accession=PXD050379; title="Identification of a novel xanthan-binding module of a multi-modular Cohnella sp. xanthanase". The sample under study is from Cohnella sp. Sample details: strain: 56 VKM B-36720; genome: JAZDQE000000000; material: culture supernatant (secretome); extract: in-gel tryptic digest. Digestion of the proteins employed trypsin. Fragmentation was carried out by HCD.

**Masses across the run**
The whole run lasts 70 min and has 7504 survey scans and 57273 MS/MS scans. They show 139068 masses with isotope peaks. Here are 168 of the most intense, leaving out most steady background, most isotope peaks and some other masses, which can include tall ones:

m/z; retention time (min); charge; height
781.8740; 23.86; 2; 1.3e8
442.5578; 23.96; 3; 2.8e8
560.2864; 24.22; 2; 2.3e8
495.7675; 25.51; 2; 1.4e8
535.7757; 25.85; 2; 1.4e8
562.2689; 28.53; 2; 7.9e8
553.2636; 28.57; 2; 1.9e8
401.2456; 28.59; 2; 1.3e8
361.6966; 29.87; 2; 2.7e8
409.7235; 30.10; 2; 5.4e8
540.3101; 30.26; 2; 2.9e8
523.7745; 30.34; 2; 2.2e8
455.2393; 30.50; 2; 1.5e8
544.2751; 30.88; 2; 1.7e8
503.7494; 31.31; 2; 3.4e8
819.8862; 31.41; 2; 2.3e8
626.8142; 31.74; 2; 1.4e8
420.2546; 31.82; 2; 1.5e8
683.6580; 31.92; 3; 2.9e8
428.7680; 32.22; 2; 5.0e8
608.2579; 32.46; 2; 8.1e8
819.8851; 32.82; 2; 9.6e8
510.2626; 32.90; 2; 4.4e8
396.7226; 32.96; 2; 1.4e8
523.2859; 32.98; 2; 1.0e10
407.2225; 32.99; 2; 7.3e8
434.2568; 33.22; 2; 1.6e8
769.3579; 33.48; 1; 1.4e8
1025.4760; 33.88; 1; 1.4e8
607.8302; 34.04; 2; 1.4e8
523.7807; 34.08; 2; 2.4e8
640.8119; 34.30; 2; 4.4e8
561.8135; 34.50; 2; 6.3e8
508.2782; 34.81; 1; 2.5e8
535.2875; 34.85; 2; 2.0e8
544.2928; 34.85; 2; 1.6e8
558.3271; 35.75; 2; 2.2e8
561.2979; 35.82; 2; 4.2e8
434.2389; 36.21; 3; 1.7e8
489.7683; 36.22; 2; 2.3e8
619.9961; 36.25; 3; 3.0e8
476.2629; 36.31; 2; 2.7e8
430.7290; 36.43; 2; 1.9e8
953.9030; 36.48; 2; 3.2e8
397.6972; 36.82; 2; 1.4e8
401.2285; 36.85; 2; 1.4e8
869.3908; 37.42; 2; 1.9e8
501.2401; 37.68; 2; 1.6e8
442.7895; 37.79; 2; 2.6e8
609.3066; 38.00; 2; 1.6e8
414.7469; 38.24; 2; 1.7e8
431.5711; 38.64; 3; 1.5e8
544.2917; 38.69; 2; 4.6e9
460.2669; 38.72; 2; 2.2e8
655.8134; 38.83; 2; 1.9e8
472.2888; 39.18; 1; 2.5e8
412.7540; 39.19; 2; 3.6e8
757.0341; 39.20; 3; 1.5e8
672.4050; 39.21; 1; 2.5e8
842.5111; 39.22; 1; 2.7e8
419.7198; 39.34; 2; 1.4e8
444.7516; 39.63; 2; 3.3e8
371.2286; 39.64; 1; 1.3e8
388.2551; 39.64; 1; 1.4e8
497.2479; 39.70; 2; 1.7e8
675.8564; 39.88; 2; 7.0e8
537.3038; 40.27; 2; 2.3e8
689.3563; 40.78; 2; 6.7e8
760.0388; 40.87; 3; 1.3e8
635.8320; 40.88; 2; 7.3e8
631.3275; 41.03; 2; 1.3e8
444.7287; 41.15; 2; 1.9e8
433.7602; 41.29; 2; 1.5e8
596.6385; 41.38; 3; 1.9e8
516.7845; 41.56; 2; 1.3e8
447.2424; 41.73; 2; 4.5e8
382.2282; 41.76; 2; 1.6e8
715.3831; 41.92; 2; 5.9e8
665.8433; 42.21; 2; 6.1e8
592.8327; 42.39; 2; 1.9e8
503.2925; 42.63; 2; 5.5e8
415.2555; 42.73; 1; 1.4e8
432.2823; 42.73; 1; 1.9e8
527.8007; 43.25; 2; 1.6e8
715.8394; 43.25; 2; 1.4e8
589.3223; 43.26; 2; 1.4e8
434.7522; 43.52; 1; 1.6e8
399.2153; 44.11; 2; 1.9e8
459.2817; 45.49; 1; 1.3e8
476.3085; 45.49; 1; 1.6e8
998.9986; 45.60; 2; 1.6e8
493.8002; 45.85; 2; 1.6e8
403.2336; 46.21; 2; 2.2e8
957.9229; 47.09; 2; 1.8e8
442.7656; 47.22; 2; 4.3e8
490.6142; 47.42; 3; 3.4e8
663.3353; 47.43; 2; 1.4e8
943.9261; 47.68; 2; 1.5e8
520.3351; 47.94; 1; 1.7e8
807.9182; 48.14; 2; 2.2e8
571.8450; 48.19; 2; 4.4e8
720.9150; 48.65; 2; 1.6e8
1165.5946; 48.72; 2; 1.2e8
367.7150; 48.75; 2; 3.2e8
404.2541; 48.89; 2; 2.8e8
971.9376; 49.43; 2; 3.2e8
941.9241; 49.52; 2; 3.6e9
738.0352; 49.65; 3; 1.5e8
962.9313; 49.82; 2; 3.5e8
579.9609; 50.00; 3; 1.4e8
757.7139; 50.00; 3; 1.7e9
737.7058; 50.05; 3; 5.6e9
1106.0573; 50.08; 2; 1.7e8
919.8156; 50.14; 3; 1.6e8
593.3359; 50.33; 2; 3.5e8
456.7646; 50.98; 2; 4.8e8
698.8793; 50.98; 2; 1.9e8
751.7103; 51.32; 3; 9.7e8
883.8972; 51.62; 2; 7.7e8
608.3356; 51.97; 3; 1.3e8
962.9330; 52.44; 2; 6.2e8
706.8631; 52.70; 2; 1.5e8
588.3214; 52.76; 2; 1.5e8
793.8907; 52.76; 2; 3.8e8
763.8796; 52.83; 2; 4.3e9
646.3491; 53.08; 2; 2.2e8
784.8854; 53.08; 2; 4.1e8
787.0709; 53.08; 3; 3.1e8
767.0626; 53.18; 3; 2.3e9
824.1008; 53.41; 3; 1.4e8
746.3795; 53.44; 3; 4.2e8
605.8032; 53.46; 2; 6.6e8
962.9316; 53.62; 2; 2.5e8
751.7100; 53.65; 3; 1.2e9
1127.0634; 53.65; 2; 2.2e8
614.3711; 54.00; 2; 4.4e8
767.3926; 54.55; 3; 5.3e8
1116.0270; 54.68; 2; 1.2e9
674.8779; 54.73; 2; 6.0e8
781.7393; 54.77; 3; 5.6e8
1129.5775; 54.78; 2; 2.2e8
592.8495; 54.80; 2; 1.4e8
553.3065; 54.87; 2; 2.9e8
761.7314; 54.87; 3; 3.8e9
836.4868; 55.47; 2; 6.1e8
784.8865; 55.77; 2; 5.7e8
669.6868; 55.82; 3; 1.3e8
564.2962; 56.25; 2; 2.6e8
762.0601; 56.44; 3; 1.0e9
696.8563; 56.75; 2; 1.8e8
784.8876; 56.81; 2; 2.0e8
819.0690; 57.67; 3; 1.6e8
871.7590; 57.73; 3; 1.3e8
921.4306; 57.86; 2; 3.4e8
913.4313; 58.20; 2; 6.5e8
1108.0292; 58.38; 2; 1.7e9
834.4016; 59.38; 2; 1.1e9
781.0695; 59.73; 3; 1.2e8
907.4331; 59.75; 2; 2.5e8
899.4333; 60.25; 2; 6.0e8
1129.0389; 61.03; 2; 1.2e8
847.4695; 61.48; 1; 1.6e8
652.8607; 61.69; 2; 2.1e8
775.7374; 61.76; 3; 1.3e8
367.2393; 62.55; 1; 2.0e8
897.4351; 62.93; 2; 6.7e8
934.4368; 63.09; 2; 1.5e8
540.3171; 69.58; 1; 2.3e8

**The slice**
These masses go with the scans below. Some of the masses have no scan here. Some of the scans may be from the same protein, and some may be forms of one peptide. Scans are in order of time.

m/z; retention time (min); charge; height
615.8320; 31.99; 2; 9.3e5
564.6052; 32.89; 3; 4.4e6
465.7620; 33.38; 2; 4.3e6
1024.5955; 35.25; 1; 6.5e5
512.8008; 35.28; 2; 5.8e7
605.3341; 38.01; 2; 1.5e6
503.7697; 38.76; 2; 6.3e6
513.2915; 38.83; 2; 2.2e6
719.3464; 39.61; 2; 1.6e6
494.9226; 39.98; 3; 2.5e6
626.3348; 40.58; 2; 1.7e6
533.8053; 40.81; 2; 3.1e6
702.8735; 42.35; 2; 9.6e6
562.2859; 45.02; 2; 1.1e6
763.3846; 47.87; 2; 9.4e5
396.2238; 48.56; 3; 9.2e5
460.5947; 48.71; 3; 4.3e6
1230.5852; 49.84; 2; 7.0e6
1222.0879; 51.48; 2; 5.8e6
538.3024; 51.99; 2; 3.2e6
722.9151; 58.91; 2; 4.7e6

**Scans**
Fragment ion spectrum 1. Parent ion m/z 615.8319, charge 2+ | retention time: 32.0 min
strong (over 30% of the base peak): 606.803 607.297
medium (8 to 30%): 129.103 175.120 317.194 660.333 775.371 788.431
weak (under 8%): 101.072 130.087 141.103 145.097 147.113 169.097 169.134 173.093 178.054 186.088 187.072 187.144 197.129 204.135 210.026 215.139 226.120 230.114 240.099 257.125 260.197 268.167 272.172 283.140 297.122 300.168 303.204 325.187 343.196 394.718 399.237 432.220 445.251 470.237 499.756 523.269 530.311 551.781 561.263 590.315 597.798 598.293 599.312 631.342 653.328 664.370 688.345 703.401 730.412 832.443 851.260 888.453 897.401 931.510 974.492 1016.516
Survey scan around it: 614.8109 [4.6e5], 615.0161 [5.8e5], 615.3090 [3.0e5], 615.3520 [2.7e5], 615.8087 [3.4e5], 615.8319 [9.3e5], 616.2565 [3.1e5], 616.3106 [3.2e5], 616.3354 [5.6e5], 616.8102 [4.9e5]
Matched peaks: y1 175.12 | y4 445.25 | y6 688.35 | y7 775.37 | y8 888.45 | y9 1016.52 | b2 215.14 | b3 343.20 | y9-H2O++ 499.76 | b2-H2O 197.13 | b3-H2O 325.19 | a2 187.14 | imm(Q) 101.07
Top candidate: LTQLSNEGNVR - 0.80; anything else - 0.20
Source protein: CBS domain containing-hemolysin-like protein (DFP98_102275, A0A3D9KNI4, Cohnella phaseoli), if the peptide is right

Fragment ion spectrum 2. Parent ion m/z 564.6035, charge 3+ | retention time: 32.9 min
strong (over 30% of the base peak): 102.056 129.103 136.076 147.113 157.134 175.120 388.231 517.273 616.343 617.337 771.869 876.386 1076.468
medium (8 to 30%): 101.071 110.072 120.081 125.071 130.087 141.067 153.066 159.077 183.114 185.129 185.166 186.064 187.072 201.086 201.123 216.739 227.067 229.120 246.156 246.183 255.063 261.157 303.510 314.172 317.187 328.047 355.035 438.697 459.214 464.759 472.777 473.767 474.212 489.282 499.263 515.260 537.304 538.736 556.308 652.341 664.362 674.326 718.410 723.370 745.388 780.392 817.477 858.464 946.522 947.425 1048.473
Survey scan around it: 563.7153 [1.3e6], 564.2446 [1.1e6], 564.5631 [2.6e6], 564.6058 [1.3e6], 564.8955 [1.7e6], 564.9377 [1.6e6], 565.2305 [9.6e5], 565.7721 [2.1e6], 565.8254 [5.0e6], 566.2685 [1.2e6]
Matched peaks: y1 175.12 | y2 246.16 | y4 388.23 | y5 517.27 | y6 616.34 | y7 745.39 | b8 876.39 | b8++ 438.70 | b9 947.43 | b9++ 474.21 | b10 1076.47 | b10++ 538.74 | y5-H2O 499.26 | a10 1048.47 | imm(E) 102.06 | imm(Y) 136.08
Top candidate: YGRPDATN(deam)AEVEAAAR - 0.90
Source protein: ABC transporter ATP-binding protein (KB449_11325, A0ABT6TFE0, Cohnella hashimotonis)

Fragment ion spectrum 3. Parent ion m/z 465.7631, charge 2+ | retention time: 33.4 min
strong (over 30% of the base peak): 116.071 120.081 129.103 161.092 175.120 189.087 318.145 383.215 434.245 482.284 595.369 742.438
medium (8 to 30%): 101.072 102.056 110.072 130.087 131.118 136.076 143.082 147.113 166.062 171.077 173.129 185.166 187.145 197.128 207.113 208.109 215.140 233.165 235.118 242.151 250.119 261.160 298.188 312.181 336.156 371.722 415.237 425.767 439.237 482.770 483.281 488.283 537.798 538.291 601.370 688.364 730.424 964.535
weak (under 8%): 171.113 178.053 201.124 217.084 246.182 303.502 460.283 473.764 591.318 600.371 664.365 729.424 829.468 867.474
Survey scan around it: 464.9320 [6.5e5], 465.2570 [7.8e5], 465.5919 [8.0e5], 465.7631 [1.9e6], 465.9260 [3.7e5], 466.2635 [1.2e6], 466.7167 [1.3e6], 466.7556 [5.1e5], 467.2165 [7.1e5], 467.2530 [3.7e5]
Matched peaks: y1 175.12 | y2 312.18 | y3 383.22 | y4 482.28 | y5 595.37 | y5++ 298.19 | y6 742.44 | y6++ 371.72 | y7 829.47 | y7++ 415.24 | b2 189.09 | b3 336.16 | b2-H2O 171.08 | b3-H2O 318.15 | a2 161.09 | int(VA) 171.11 | int(FI-CO) 233.17 | int(FI) 261.16 | imm(H) 110.07 | imm(F) 120.08
Top candidate: TSFIVAHR - 0.99
Source protein: ABC transporter ATP-binding protein (KB449_11325, A0ABT6TFE0, Cohnella hashimotonis)

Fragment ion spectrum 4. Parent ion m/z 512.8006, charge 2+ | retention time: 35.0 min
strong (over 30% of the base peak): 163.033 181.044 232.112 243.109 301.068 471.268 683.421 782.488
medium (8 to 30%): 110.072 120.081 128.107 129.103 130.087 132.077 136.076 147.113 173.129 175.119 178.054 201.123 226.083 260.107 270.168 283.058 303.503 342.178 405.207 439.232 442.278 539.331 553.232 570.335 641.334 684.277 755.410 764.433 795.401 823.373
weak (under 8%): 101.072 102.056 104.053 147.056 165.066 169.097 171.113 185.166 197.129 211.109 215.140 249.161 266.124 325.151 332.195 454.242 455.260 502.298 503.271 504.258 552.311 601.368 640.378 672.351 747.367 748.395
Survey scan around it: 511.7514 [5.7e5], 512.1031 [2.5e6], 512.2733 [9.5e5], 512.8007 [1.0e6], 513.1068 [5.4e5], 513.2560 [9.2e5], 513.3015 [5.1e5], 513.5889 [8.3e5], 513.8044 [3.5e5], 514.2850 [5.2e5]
Matched peaks: y1 175.12 | y4 471.27 | y5 570.34 | y6 683.42 | y7 782.49 | b2 243.11 | b3 342.18 | b4 455.26 | y4-NH3 454.24 | b2-NH3 226.08 | b3-NH3 325.15 | imm(Q) 101.07
Top candidate: NQVLVPQAR - 0.99
Source protein: Alpha/beta-type small acid-soluble spore protein (KB449_04635, A0ABT6TBM3, Cohnella hashimotonis)

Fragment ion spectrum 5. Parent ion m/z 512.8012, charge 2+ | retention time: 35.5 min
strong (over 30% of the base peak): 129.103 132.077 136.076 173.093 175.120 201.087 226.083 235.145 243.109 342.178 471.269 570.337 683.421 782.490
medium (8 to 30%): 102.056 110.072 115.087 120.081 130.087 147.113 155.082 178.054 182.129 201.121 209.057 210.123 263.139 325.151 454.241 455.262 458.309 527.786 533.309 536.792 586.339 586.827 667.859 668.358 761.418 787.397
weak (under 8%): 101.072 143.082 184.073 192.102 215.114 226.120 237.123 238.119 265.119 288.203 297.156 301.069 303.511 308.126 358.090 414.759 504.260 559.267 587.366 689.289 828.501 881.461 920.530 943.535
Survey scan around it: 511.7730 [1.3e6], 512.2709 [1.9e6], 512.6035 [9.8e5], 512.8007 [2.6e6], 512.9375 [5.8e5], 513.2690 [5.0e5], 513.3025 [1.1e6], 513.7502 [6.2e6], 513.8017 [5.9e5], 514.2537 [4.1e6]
The same precursor as scan 4 and at about the same time. Shared peaks include scan 4's b2, b3, b4, y1, y4, y5, y6 and y7.
Matched peaks: y1 175.12 | y4 471.27 | y5 570.34 | y6 683.42 | y7 782.49 | b2 243.11 | b3 342.18 | b4 455.26 | y4-NH3 454.24 | b2-NH3 226.08 | b3-NH3 325.15 | a2 215.11 | int(PQ) 226.12 | int(PQA) 297.16 | imm(Q) 101.07
Top candidate: NQVLVPQAR - 0.99
Source protein: Alpha/beta-type small acid-soluble spore protein (KB449_04635, A0ABT6TBM3, Cohnella hashimotonis)

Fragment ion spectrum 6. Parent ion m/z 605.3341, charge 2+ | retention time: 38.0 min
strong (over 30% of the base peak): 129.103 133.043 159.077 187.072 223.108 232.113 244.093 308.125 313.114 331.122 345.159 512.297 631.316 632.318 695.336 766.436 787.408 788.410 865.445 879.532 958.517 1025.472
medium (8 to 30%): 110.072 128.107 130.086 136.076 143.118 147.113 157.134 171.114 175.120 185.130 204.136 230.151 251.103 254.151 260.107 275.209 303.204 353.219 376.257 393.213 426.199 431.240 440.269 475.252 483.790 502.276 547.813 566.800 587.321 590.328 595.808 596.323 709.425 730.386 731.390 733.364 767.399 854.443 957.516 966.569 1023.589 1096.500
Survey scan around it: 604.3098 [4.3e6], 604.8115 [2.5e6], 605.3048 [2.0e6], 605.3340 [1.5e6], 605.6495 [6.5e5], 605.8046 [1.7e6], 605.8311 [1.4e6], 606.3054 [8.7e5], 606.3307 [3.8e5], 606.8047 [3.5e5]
Matched peaks: y1 147.11 | y2 275.21 | y3 376.26 | y6 709.43 | y8 879.53 | y8++ 440.27 | y9 966.57 | y9++ 483.79 | y10 1023.59 | y10++ 512.30 | y11++ 547.81 | b2 187.07 | b3 244.09 | b4 331.12 | y1-H2O 129.10 | y1-NH3 130.09 | b4-H2O 313.11 | b5-H2O 426.20 | a2 159.08 | p-H2O++ 596.32 | imm(Y) 136.08
Top candidate: DAGSLGGYITKK - 0.90
Source protein: Alpha/beta-type small acid-soluble spore protein (KB449_04635, A0ABT6TBM3, Cohnella hashimotonis)

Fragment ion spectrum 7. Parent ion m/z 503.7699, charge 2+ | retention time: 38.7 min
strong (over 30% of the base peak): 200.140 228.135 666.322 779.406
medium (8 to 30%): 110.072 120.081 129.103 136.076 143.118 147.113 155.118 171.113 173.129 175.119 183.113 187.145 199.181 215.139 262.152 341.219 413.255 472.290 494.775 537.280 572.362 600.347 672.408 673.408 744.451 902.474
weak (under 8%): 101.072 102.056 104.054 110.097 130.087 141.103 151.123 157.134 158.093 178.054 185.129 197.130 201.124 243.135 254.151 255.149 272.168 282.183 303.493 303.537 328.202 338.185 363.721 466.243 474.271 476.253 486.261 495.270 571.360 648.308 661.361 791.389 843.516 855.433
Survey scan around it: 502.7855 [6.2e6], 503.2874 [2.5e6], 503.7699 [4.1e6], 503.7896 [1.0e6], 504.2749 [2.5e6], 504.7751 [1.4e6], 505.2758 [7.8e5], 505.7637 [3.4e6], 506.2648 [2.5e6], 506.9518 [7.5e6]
Matched peaks: y1 175.12 | y2 338.19 | y3 466.24 | y4 537.28 | y5 666.32 | y6 779.41 | b2 228.14 | b3 341.22 | y1-NH3 158.09 | y5-H2O 648.31 | a2 200.14 | int(IE-CO) 215.14 | int(IE) 243.14 | imm(Q) 101.07 | imm(E) 102.06 | imm(Y) 136.08
Top candidate: NLIEAQYR - 0.99
Source protein: ABC transporter ATP-binding protein (KB449_11325, A0ABT6TFE0, Cohnella hashimotonis)

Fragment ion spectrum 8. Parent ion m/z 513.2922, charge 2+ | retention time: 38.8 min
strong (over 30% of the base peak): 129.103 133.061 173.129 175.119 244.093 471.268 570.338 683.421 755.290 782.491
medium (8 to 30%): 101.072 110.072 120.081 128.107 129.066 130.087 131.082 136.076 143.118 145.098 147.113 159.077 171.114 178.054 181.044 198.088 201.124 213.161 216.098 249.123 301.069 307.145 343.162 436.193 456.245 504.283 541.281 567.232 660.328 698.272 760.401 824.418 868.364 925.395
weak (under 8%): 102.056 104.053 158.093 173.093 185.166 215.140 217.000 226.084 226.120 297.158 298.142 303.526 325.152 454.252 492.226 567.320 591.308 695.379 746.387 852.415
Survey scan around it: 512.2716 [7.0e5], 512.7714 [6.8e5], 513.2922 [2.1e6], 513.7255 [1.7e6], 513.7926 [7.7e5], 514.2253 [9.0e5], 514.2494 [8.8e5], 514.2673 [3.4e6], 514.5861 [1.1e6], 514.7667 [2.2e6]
Against scan 5, the neutral mass is about 0.98 Da heavier. Shared peaks include scan 5's y1, y4, y5, y6 and y7. Shifted by that mass: scan 5's b2 to 244.09, b3 to 343.16, b4 to 456.25.
Matched peaks: y1 175.12 | y4 471.27 | y5 570.34 | y6 683.42 | y7 782.49 | b2 244.09 | b3 343.16 | b4 456.25 | y1-NH3 158.09 | b2-H2O 226.08 | b3-H2O 325.15 | a2 216.10 | p-H2O++ 504.28 | int(PQA) 297.16 | imm(Q) 101.07
Top candidate: N(deam)QVLVPQAR - 0.70; NQ(deam)VLVPQAR - 0.30
Positional isomers that this scan does not fully resolve.
Source protein: Alpha/beta-type small acid-soluble spore protein (KB449_04635, A0ABT6TBM3, Cohnella hashimotonis)

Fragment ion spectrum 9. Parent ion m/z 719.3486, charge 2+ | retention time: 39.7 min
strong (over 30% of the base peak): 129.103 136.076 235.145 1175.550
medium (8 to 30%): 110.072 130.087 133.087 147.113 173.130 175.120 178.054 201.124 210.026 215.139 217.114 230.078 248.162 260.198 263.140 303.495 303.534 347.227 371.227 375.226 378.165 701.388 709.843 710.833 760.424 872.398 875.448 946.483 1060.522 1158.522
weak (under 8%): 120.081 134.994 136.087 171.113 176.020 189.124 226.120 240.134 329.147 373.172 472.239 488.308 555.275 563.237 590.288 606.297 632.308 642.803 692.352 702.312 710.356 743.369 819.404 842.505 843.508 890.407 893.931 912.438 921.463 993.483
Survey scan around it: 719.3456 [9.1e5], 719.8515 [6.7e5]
Matched peaks: y1 147.11 | y2 260.20 | y3 375.23 | y4 488.31 | y7 760.42 | y8 875.45 | y9 946.48 | y10 1060.52 | y11 1175.55 | b2 263.14 | b3 378.17 | b5 563.24 | y1-H2O 129.10 | y1-NH3 130.09 | y11-NH3 1158.52 | a2 235.15 | p-NH3++ 710.83 | int(DN) 230.08 | int(VDN) 329.15 | imm(Y) 136.08
Top candidate: YVDNADGTNIDLK - 0.99
Source protein: LCP family protein (KB449_21860, A0ABT6TL75, Cohnella hashimotonis)

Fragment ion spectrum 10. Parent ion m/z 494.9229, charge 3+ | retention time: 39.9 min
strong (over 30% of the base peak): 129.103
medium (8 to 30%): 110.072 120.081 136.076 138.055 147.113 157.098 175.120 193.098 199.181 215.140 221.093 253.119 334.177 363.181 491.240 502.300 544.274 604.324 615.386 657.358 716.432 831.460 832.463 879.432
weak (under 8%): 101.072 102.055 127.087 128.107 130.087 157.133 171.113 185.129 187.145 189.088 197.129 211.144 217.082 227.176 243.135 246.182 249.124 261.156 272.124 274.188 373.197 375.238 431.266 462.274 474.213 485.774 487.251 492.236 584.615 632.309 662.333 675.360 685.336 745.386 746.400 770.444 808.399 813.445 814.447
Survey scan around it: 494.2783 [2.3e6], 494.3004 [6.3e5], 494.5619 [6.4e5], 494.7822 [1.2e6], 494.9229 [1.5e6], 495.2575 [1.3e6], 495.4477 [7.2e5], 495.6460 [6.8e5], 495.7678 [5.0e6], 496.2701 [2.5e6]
Matched peaks: y1 175.12 | y3 363.18 | y4 491.24 | y5 604.32 | y6 675.36 | y12++ 685.34 | b7 808.40 | b8 879.43 | y4-NH3 474.21 | imm(Q) 101.07 | imm(E) 102.06 | imm(H) 110.07
Top candidate: INSHLNEAIQGMR - 0.99
Source protein: ABC transporter ATP-binding protein (KB449_11325, A0ABT6TFE0, Cohnella hashimotonis)

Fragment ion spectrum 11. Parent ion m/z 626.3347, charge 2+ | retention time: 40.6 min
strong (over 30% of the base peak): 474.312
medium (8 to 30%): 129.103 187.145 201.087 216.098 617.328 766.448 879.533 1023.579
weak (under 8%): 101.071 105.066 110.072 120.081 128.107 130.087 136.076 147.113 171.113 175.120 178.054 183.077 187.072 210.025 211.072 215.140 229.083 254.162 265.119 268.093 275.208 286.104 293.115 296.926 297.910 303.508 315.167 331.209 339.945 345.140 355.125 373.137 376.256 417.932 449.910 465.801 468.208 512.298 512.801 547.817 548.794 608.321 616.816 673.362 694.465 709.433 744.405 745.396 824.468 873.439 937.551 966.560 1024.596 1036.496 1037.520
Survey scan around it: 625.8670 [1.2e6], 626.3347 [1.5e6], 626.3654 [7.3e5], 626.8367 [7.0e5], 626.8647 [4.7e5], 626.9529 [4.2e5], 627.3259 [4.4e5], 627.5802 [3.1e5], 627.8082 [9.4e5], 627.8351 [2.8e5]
Relative to scan 6, the neutral mass is about 42.00 Da heavier. The peaks in common include scan 6's y2, y3, y6, y8, y9, y10, y10++ and y11++.
Matched peaks: y1 147.11 | y2 275.21 | y3 376.26 | y6 709.43 | y7 766.45 | y8 879.53 | y9 966.56 | y10 1023.58 | y10++ 512.30 | y11++ 547.82 | b2 229.08 | b3 286.10 | b4 373.14 | y1-H2O 129.10 | y1-NH3 130.09 | b2-H2O 211.07 | b3-H2O 268.09 | b4-H2O 355.13 | b5-H2O 468.21 | a2 201.09 | a4 345.14 | p-H2O++ 617.33 | int(AGS) 216.10 | int(GSLG) 315.17 | imm(Y) 136.08 | y10++ isotope 512.80
Top candidate: (ac)-DAGSLGGYITKK - 0.80; anything else - 0.20
Source protein: Alpha/beta-type small acid-soluble spore protein (KB449_04635, A0ABT6TBM3, Cohnella hashimotonis), if the peptide is right

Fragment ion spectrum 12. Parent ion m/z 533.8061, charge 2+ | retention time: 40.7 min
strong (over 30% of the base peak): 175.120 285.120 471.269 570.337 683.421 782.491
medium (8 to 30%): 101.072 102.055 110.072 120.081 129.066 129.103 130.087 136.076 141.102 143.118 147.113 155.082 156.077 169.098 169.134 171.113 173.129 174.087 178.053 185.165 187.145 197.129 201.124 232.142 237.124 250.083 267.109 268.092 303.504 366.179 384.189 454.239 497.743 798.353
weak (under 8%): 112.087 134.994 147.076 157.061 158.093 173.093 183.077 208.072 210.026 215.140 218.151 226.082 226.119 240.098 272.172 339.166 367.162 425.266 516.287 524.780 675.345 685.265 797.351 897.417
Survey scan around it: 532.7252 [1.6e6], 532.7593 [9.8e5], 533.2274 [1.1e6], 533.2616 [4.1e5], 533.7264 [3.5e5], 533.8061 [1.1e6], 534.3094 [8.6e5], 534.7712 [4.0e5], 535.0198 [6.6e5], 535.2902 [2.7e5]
Compared with scan 5, the neutral mass is about 42.01 Da heavier. Recurring here: that scan's y1, y4, y5, y6 and y7. Shifted by that mass: that scan's b2 to 285.12, b3 to 384.19.
Matched peaks: y1 175.12 | y4 471.27 | y5 570.34 | y6 683.42 | y7 782.49 | b1 157.06 | b2 285.12 | b3 384.19 | y1-NH3 158.09 | y4-NH3 454.24 | b2-H2O 267.11 | b2-NH3 268.09 | b3-H2O 366.18 | b3-NH3 367.16 | a1 129.07 | int(VP-CO) 169.13 | int(VP) 197.13 | int(PQ) 226.12 | imm(Q) 101.07 | imm(R-NH3) 112.09
Top candidate: (ac)-NQVLVPQAR - 0.75; anything else - 0.25
Source protein: Alpha/beta-type small acid-soluble spore protein (KB449_04635, A0ABT6TBM3, Cohnella hashimotonis), if the peptide is right

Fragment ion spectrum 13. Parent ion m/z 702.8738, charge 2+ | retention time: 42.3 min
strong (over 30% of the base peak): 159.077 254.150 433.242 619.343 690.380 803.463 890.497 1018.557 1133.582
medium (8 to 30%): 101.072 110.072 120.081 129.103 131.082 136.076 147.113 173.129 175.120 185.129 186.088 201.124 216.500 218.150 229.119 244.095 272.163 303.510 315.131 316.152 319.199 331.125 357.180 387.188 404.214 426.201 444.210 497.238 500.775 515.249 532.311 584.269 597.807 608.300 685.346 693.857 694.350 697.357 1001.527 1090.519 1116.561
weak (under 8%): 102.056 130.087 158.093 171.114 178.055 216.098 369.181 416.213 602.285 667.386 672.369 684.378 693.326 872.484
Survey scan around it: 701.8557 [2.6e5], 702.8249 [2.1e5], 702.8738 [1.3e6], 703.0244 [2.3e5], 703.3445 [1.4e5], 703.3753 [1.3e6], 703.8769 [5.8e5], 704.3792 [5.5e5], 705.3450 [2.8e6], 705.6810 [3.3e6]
Matched peaks: y1 147.11 | y2 218.15 | b3 404.21 | b7 872.48 | b8 1001.53 | b9 1116.56 | y1-H2O 129.10 | y1-NH3 130.09 | y2-NH3 201.12 | y3-NH3 272.16 | y4-NH3 387.19 | b4-NH3 515.25 | p-H2O++ 693.86 | p-NH3++ 694.35 | imm(Q) 101.07 | imm(E) 102.06 | imm(F) 120.08
Top candidate: (ac)-TFLQVQIEDAAK - 0.80; anything else - 0.20
Source protein: DNA topoisomerase (ATP-hydrolyzing) (DFP98_1098, A0A3D9JV19, Cohnella phaseoli), if the peptide is right

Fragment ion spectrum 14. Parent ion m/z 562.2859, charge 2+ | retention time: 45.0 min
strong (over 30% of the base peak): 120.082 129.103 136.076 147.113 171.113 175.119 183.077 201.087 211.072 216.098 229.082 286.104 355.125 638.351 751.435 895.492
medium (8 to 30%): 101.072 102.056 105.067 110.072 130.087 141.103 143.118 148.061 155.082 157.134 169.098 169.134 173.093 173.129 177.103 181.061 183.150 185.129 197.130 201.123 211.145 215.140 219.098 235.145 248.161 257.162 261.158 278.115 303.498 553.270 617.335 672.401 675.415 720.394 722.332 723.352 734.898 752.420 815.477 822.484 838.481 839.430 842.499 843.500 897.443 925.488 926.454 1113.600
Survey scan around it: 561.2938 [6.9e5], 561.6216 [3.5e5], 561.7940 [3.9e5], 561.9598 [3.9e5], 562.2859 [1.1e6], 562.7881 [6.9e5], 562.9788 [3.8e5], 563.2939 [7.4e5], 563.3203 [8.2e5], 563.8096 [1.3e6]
Matched peaks: y1 147.11 | y2 248.16 | y6 638.35 | y7 751.44 | y9 895.49 | b2 229.08 | b3 286.10 | y1-H2O 129.10 | y1-NH3 130.09 | b2-H2O 211.07 | b4-H2O 355.13 | a2 201.09 | int(AGS) 216.10 | int(GGY) 278.12 | imm(Y) 136.08
Top candidate: (ac)-DAGSLGGYITK - 0.75; anything else - 0.25
Source protein: Alpha/beta-type small acid-soluble spore protein (KB449_04635, A0ABT6TBM3, Cohnella hashimotonis), if the peptide is right

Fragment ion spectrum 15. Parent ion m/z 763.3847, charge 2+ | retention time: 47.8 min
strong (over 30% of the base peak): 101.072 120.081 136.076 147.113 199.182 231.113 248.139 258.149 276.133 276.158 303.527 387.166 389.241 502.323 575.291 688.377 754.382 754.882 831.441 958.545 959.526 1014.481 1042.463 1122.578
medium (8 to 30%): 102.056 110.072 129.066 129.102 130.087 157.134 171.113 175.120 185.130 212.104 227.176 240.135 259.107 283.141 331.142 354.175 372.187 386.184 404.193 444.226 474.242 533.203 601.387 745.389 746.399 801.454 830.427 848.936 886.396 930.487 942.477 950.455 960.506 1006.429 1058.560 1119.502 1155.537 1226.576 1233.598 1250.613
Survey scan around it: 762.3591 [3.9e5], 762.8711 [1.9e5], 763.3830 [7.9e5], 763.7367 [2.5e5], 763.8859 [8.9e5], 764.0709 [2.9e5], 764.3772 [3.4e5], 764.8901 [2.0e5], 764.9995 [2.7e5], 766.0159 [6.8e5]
Matched peaks: y1 147.11 | y2 276.16 | y3 389.24 | y4 502.32 | y5 601.39 | y7 831.44 | y9 1122.58 | b2 276.13 | b3 404.19 | b10 1250.61 | y1-H2O 129.10 | y1-NH3 130.09 | y2-H2O 258.15 | y8-NH3 942.48 | b2-NH3 259.11 | b3-H2O 386.18 | b3-NH3 387.17 | b8-H2O 1006.43 | b9-H2O 1119.50 | b10-NH3 1233.60 | a1 101.07 | a2 248.14 | p-H2O++ 754.38 | int(LI-CO) 199.18 | int(LI) 227.18 | imm(E) 102.06 | imm(F) 120.08 | imm(Y) 136.08 | p-H2O++ isotope 754.88
Top candidate: QFQYQDDVLIEK - 0.99
Source protein: ABC transporter ATP-binding protein (KB449_11325, A0ABT6TFE0, Cohnella hashimotonis)

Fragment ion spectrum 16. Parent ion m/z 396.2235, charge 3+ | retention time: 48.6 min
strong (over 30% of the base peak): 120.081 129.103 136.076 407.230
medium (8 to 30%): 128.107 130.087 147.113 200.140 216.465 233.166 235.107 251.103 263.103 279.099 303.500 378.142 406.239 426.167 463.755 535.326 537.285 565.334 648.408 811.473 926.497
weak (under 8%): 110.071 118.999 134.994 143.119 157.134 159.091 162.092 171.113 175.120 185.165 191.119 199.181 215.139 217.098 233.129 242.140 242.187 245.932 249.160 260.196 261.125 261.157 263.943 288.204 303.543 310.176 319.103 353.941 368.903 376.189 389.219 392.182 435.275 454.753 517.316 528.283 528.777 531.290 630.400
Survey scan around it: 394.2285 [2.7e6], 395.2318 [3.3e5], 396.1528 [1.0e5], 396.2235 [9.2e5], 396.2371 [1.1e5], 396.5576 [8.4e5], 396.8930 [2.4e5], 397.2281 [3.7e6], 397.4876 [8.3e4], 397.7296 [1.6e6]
Matched peaks: y1 147.11 | y2 310.18 | y3 407.23 | y4 535.33 | y5 648.41 | y6 811.47 | y6++ 406.24 | y7 926.50 | y7++ 463.76 | y8++ 537.29 | b2 261.16 | b3 376.19 | y1-H2O 129.10 | y1-NH3 130.09 | y3-H2O 389.22 | y4-H2O 517.32 | y7-H2O++ 454.75 | y8-H2O++ 528.28 | y8-NH3++ 528.78 | a2 233.17 | int(PY-CO) 233.13 | int(FD-CO) 235.11 | int(LK) 242.19 | int(DY-CO) 251.10 | int(PY) 261.13 | int(FD) 263.10 | int(DY) 279.10 | int(DYL) 392.18 | int(FDY) 426.17 | imm(F) 120.08 | imm(Y) 136.08
Top candidate: LFDYLKPYK - 0.99
Source protein: ABC transporter ATP-binding protein (KB449_11325, A0ABT6TFE0, Cohnella hashimotonis)

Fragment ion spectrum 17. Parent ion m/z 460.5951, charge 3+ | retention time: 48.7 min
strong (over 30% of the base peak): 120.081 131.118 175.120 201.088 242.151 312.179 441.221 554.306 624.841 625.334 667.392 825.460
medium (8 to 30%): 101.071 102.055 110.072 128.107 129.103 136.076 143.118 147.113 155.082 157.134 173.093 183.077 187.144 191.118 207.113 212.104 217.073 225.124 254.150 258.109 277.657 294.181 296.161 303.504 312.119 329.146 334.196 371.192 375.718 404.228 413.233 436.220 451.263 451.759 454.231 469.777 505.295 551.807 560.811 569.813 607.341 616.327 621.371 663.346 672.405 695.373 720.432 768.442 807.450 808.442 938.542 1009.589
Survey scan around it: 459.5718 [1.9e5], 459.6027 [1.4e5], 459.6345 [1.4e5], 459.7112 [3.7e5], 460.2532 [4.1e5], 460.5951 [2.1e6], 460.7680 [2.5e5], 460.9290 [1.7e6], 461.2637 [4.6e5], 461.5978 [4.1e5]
Matched peaks: y1 175.12 | y2 312.18 | y3 441.22 | y4 554.31 | y4++ 277.66 | y5 667.39 | y5++ 334.20 | y6 768.44 | y7 825.46 | y7++ 413.23 | y8 938.54 | y8++ 469.78 | y9 1009.59 | y9++ 505.30 | y10++ 569.81 | b2 242.15 | b3 371.19 | y6-H2O++ 375.72 | y7-H2O 807.45 | y7-H2O++ 404.23 | y10-H2O++ 560.81 | y11-H2O++ 624.84 | y11-NH3++ 625.33 | b2-NH3 225.12 | b7-H2O 695.37 | int(EA-CO) 173.09 | int(EA-H2O) 183.08 | int(EA) 201.09 | int(QE) 258.11 | int(QEA) 329.15 | imm(Q) 101.07 | imm(E) 102.06 | imm(H) 110.07
Top candidate: IQEALGTLLEHR - 0.99
Source protein: ABC transporter ATP-binding protein (KB449_11325, A0ABT6TFE0, Cohnella hashimotonis)

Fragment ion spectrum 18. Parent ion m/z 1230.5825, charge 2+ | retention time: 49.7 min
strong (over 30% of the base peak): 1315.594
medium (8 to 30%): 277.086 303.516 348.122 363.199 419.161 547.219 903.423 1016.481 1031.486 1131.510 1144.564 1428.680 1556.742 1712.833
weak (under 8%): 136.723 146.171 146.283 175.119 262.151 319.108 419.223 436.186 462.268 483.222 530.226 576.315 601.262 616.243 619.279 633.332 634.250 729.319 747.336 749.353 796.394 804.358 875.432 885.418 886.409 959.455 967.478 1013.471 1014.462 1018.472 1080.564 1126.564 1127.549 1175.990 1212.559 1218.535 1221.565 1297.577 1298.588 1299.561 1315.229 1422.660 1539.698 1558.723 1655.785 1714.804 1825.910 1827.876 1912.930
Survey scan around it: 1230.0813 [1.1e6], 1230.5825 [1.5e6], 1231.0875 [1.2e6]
Matched peaks: y1 175.12 | y2 262.15 | y3 363.20 | y4 462.27 | y5 576.32 | y6 633.33 | y7 796.39 | y8 959.46 | y9 1016.48 | y10 1131.51 | y11 1218.54 | y12 1315.59 | y13 1428.68 | y14 1556.74 | y16 1712.83 | y17 1825.91 | y18 1912.93 | b2 277.09 | b3 348.12 | b4 419.16 | b5 547.22 | b6 634.25 | b7 747.34 | b8 804.36 | b9 903.42 | b10 1031.49 | b11 1144.56 | y11-NH3++ 601.26 | y12-H2O 1297.58 | y14-NH3 1539.70 | b5-CH4SO 483.22 | b6-H2O 616.24 | b7-H2O 729.32 | b9-H2O 885.42 | b10-H2O 1013.47 | b10-NH3 1014.46 | b11-CH4SO 1080.56 | b11-H2O 1126.56 | b11-NH3 1127.55 | a9 875.43 | p-NH3++ 1221.57 | y12-H2O isotope 1298.59
Top candidate: M(ox)EAAQSLGVQIPSDGYYGNVTSR with an M+1 precursor - 0.99
Source protein: Alpha/beta-type small acid-soluble spore protein (KB449_04635, A0ABT6TBM3, Cohnella hashimotonis)

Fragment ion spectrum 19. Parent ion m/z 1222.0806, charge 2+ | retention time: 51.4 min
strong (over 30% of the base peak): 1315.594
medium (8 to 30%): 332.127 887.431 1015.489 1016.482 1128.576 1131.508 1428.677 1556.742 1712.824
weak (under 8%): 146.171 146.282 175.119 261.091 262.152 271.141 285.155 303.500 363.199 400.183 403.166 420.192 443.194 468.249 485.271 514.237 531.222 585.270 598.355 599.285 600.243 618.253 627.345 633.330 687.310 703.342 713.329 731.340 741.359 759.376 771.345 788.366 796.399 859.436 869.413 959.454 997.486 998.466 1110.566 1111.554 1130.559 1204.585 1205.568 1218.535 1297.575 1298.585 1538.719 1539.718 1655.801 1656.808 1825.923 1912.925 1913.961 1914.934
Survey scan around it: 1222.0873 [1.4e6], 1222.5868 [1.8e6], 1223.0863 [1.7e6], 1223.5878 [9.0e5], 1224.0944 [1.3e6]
Matched peaks: y1 175.12 | y2 262.15 | y3 363.20 | y6 633.33 | y7 796.40 | y8 959.45 | y9 1016.48 | y10 1131.51 | y11 1218.54 | y12 1315.59 | y13 1428.68 | y14 1556.74 | y15 1655.80 | y16 1712.82 | y17 1825.92 | y18 1912.93 | b2 261.09 | b3 332.13 | b4 403.17 | b5 531.22 | b6 618.25 | b7 731.34 | b8 788.37 | b9 887.43 | b10 1015.49 | b11 1128.58 | y12-H2O 1297.58 | y14-H2O 1538.72 | y14-NH3 1539.72 | b6-H2O 600.24 | b7-H2O 713.33 | b8-NH3 771.35 | b9-H2O 869.41 | b10-H2O 997.49 | b10-NH3 998.47 | b11-H2O 1110.57 | b11-NH3 1111.55 | a7 703.34 | a9 859.44 | int(AAQ) 271.14 | int(GVQ) 285.16 | int(EAAQ) 400.18 | y12-H2O isotope 1298.59 | y15 isotope 1656.81
Top candidate: MEAAQSLGVQIPSDGYYGNVTSR - 0.99
Source protein: Alpha/beta-type small acid-soluble spore protein (KB449_04635, A0ABT6TBM3, Cohnella hashimotonis)

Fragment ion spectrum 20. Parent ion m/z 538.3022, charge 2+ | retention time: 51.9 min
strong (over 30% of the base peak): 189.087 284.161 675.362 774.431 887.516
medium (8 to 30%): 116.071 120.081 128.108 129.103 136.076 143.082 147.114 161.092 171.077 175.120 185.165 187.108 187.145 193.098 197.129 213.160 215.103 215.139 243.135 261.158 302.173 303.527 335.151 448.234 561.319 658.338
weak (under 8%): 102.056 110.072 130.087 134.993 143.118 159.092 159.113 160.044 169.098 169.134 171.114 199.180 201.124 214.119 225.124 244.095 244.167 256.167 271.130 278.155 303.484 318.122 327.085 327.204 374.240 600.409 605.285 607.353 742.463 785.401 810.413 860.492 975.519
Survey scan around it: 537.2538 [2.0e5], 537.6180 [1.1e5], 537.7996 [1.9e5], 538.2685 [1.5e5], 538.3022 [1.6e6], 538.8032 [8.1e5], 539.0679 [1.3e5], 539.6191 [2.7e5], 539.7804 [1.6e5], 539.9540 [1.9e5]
Matched peaks: y1 175.12 | y2 335.15 | y3 448.23 | y4 561.32 | y5 675.36 | y6 774.43 | y7 887.52 | b2 189.09 | b3 302.17 | y2-NH3 318.12 | y5-NH3 658.34 | b2-H2O 171.08 | b3-H2O 284.16 | a2 161.09 | int(IV-CO) 185.17 | int(TI-CO) 187.15 | int(TI-H2O) 197.13 | int(IV) 213.16 | int(VN) 214.12 | int(TI) 215.14 | int(IVN) 327.20
Top candidate: STIVNLLC(cam)R - 0.85; STIVNLIC(cam)R - 0.15
Leucine and isoleucine cannot be told apart here.
Source protein: ABC transporter ATP-binding protein (KB449_11325, A0ABT6TFE0, Cohnella hashimotonis)

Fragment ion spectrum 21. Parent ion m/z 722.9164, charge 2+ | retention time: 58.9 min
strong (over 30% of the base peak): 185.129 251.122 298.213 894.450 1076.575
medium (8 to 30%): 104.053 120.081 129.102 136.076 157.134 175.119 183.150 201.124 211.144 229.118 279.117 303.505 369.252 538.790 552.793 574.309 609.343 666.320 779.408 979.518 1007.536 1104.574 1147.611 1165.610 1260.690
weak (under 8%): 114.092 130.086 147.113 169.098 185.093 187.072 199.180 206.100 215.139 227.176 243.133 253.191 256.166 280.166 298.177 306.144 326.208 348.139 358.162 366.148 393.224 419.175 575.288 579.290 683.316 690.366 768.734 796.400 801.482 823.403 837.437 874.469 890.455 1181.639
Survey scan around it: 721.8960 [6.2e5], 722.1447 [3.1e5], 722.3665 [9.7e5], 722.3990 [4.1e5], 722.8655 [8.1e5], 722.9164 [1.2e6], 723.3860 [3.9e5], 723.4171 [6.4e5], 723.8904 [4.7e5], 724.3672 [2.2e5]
Matched peaks: y1 175.12 | y3 393.22 | y5 579.29 | y6 666.32 | y7 779.41 | y9 979.52 | y10 1076.58 | y10++ 538.79 | y11 1147.61 | y11++ 574.31 | y12 1260.69 | b2 185.13 | b3 298.21 | b4 369.25 | a2 157.13 | int(AP) 169.10 | int(PS) 185.09 | int(AD) 187.07 | int(II-CO) 199.18 | int(SI) 201.12 | int(II) 227.18 | int(PSI-H2O) 280.17 | int(PSI) 298.18 | imm(F) 120.08
Top candidate: AIIAPSILSADFAR - 0.99
Source protein: Ribulose-phosphate 3-epimerase (rpe, A0ABT6THV1, Cohnella hashimotonis)

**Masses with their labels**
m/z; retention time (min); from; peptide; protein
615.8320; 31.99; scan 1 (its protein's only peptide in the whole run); LTQLSNEGNVR (uncertain); CBS domain containing-hemolysin-like protein (A0A3D9KNI4), if the peptide is right (rests on one peptide)
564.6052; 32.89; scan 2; YGRPDATN(deam)AEVEAAAR; ABC transporter ATP-binding protein (A0ABT6TFE0)
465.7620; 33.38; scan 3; TSFIVAHR; ABC transporter ATP-binding protein (A0ABT6TFE0)
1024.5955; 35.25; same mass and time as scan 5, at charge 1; NQVLVPQAR; Alpha/beta-type small acid-soluble spore protein (A0ABT6TBM3)
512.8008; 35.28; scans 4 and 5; NQVLVPQAR; Alpha/beta-type small acid-soluble spore protein (A0ABT6TBM3)
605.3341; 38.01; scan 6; DAGSLGGYITKK; Alpha/beta-type small acid-soluble spore protein (A0ABT6TBM3)
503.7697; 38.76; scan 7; NLIEAQYR; ABC transporter ATP-binding protein (A0ABT6TFE0)
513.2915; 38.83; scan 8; N(deam)QVLVPQAR (site uncertain); Alpha/beta-type small acid-soluble spore protein (A0ABT6TBM3)
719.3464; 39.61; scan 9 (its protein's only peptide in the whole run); YVDNADGTNIDLK; LCP family protein (A0ABT6TL75) (rests on one peptide)
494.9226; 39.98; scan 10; INSHLNEAIQGMR; ABC transporter ATP-binding protein (A0ABT6TFE0)
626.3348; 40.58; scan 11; (ac)-DAGSLGGYITKK (uncertain); Alpha/beta-type small acid-soluble spore protein (A0ABT6TBM3), if the peptide is right
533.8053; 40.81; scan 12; (ac)-NQVLVPQAR (uncertain); Alpha/beta-type small acid-soluble spore protein (A0ABT6TBM3), if the peptide is right
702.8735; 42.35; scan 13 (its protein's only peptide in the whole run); (ac)-TFLQVQIEDAAK (uncertain); DNA topoisomerase (ATP-hydrolyzing) (A0A3D9JV19), if the peptide is right (rests on one peptide)
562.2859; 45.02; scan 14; (ac)-DAGSLGGYITK (uncertain); Alpha/beta-type small acid-soluble spore protein (A0ABT6TBM3), if the peptide is right
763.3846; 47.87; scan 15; QFQYQDDVLIEK; ABC transporter ATP-binding protein (A0ABT6TFE0)
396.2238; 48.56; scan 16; LFDYLKPYK; ABC transporter ATP-binding protein (A0ABT6TFE0)
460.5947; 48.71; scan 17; IQEALGTLLEHR; ABC transporter ATP-binding protein (A0ABT6TFE0)
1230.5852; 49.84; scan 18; M(ox)EAAQSLGVQIPSDGYYGNVTSR with an M+1 precursor; Alpha/beta-type small acid-soluble spore protein (A0ABT6TBM3)
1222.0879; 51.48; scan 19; MEAAQSLGVQIPSDGYYGNVTSR; Alpha/beta-type small acid-soluble spore protein (A0ABT6TBM3)
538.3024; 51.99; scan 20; STIVNLLC(cam)R; ABC transporter ATP-binding protein (A0ABT6TFE0)
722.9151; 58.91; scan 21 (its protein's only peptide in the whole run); AIIAPSILSADFAR; rpe (rests on one peptide)

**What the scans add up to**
- Scans 2, 3, 7, 10, 15, 16, 17 and 20: 8 peptides of ABC transporter ATP-binding protein (KB449_11325, A0ABT6TFE0, Cohnella hashimotonis). These scans cover residues 4-15, 25-33, 217-229, 398-406, 454-469, 533-552 and 588-595 of its 599 residues.
- Scans 4, 5, 6, 8, 18 and 19: 3 peptides of Alpha/beta-type small acid-soluble spore protein (KB449_04635, A0ABT6TBM3, Cohnella hashimotonis). These scans cover residues 10-18 and 26-60 of its 74 residues. Scans 11, 12 and 14 may belong here too.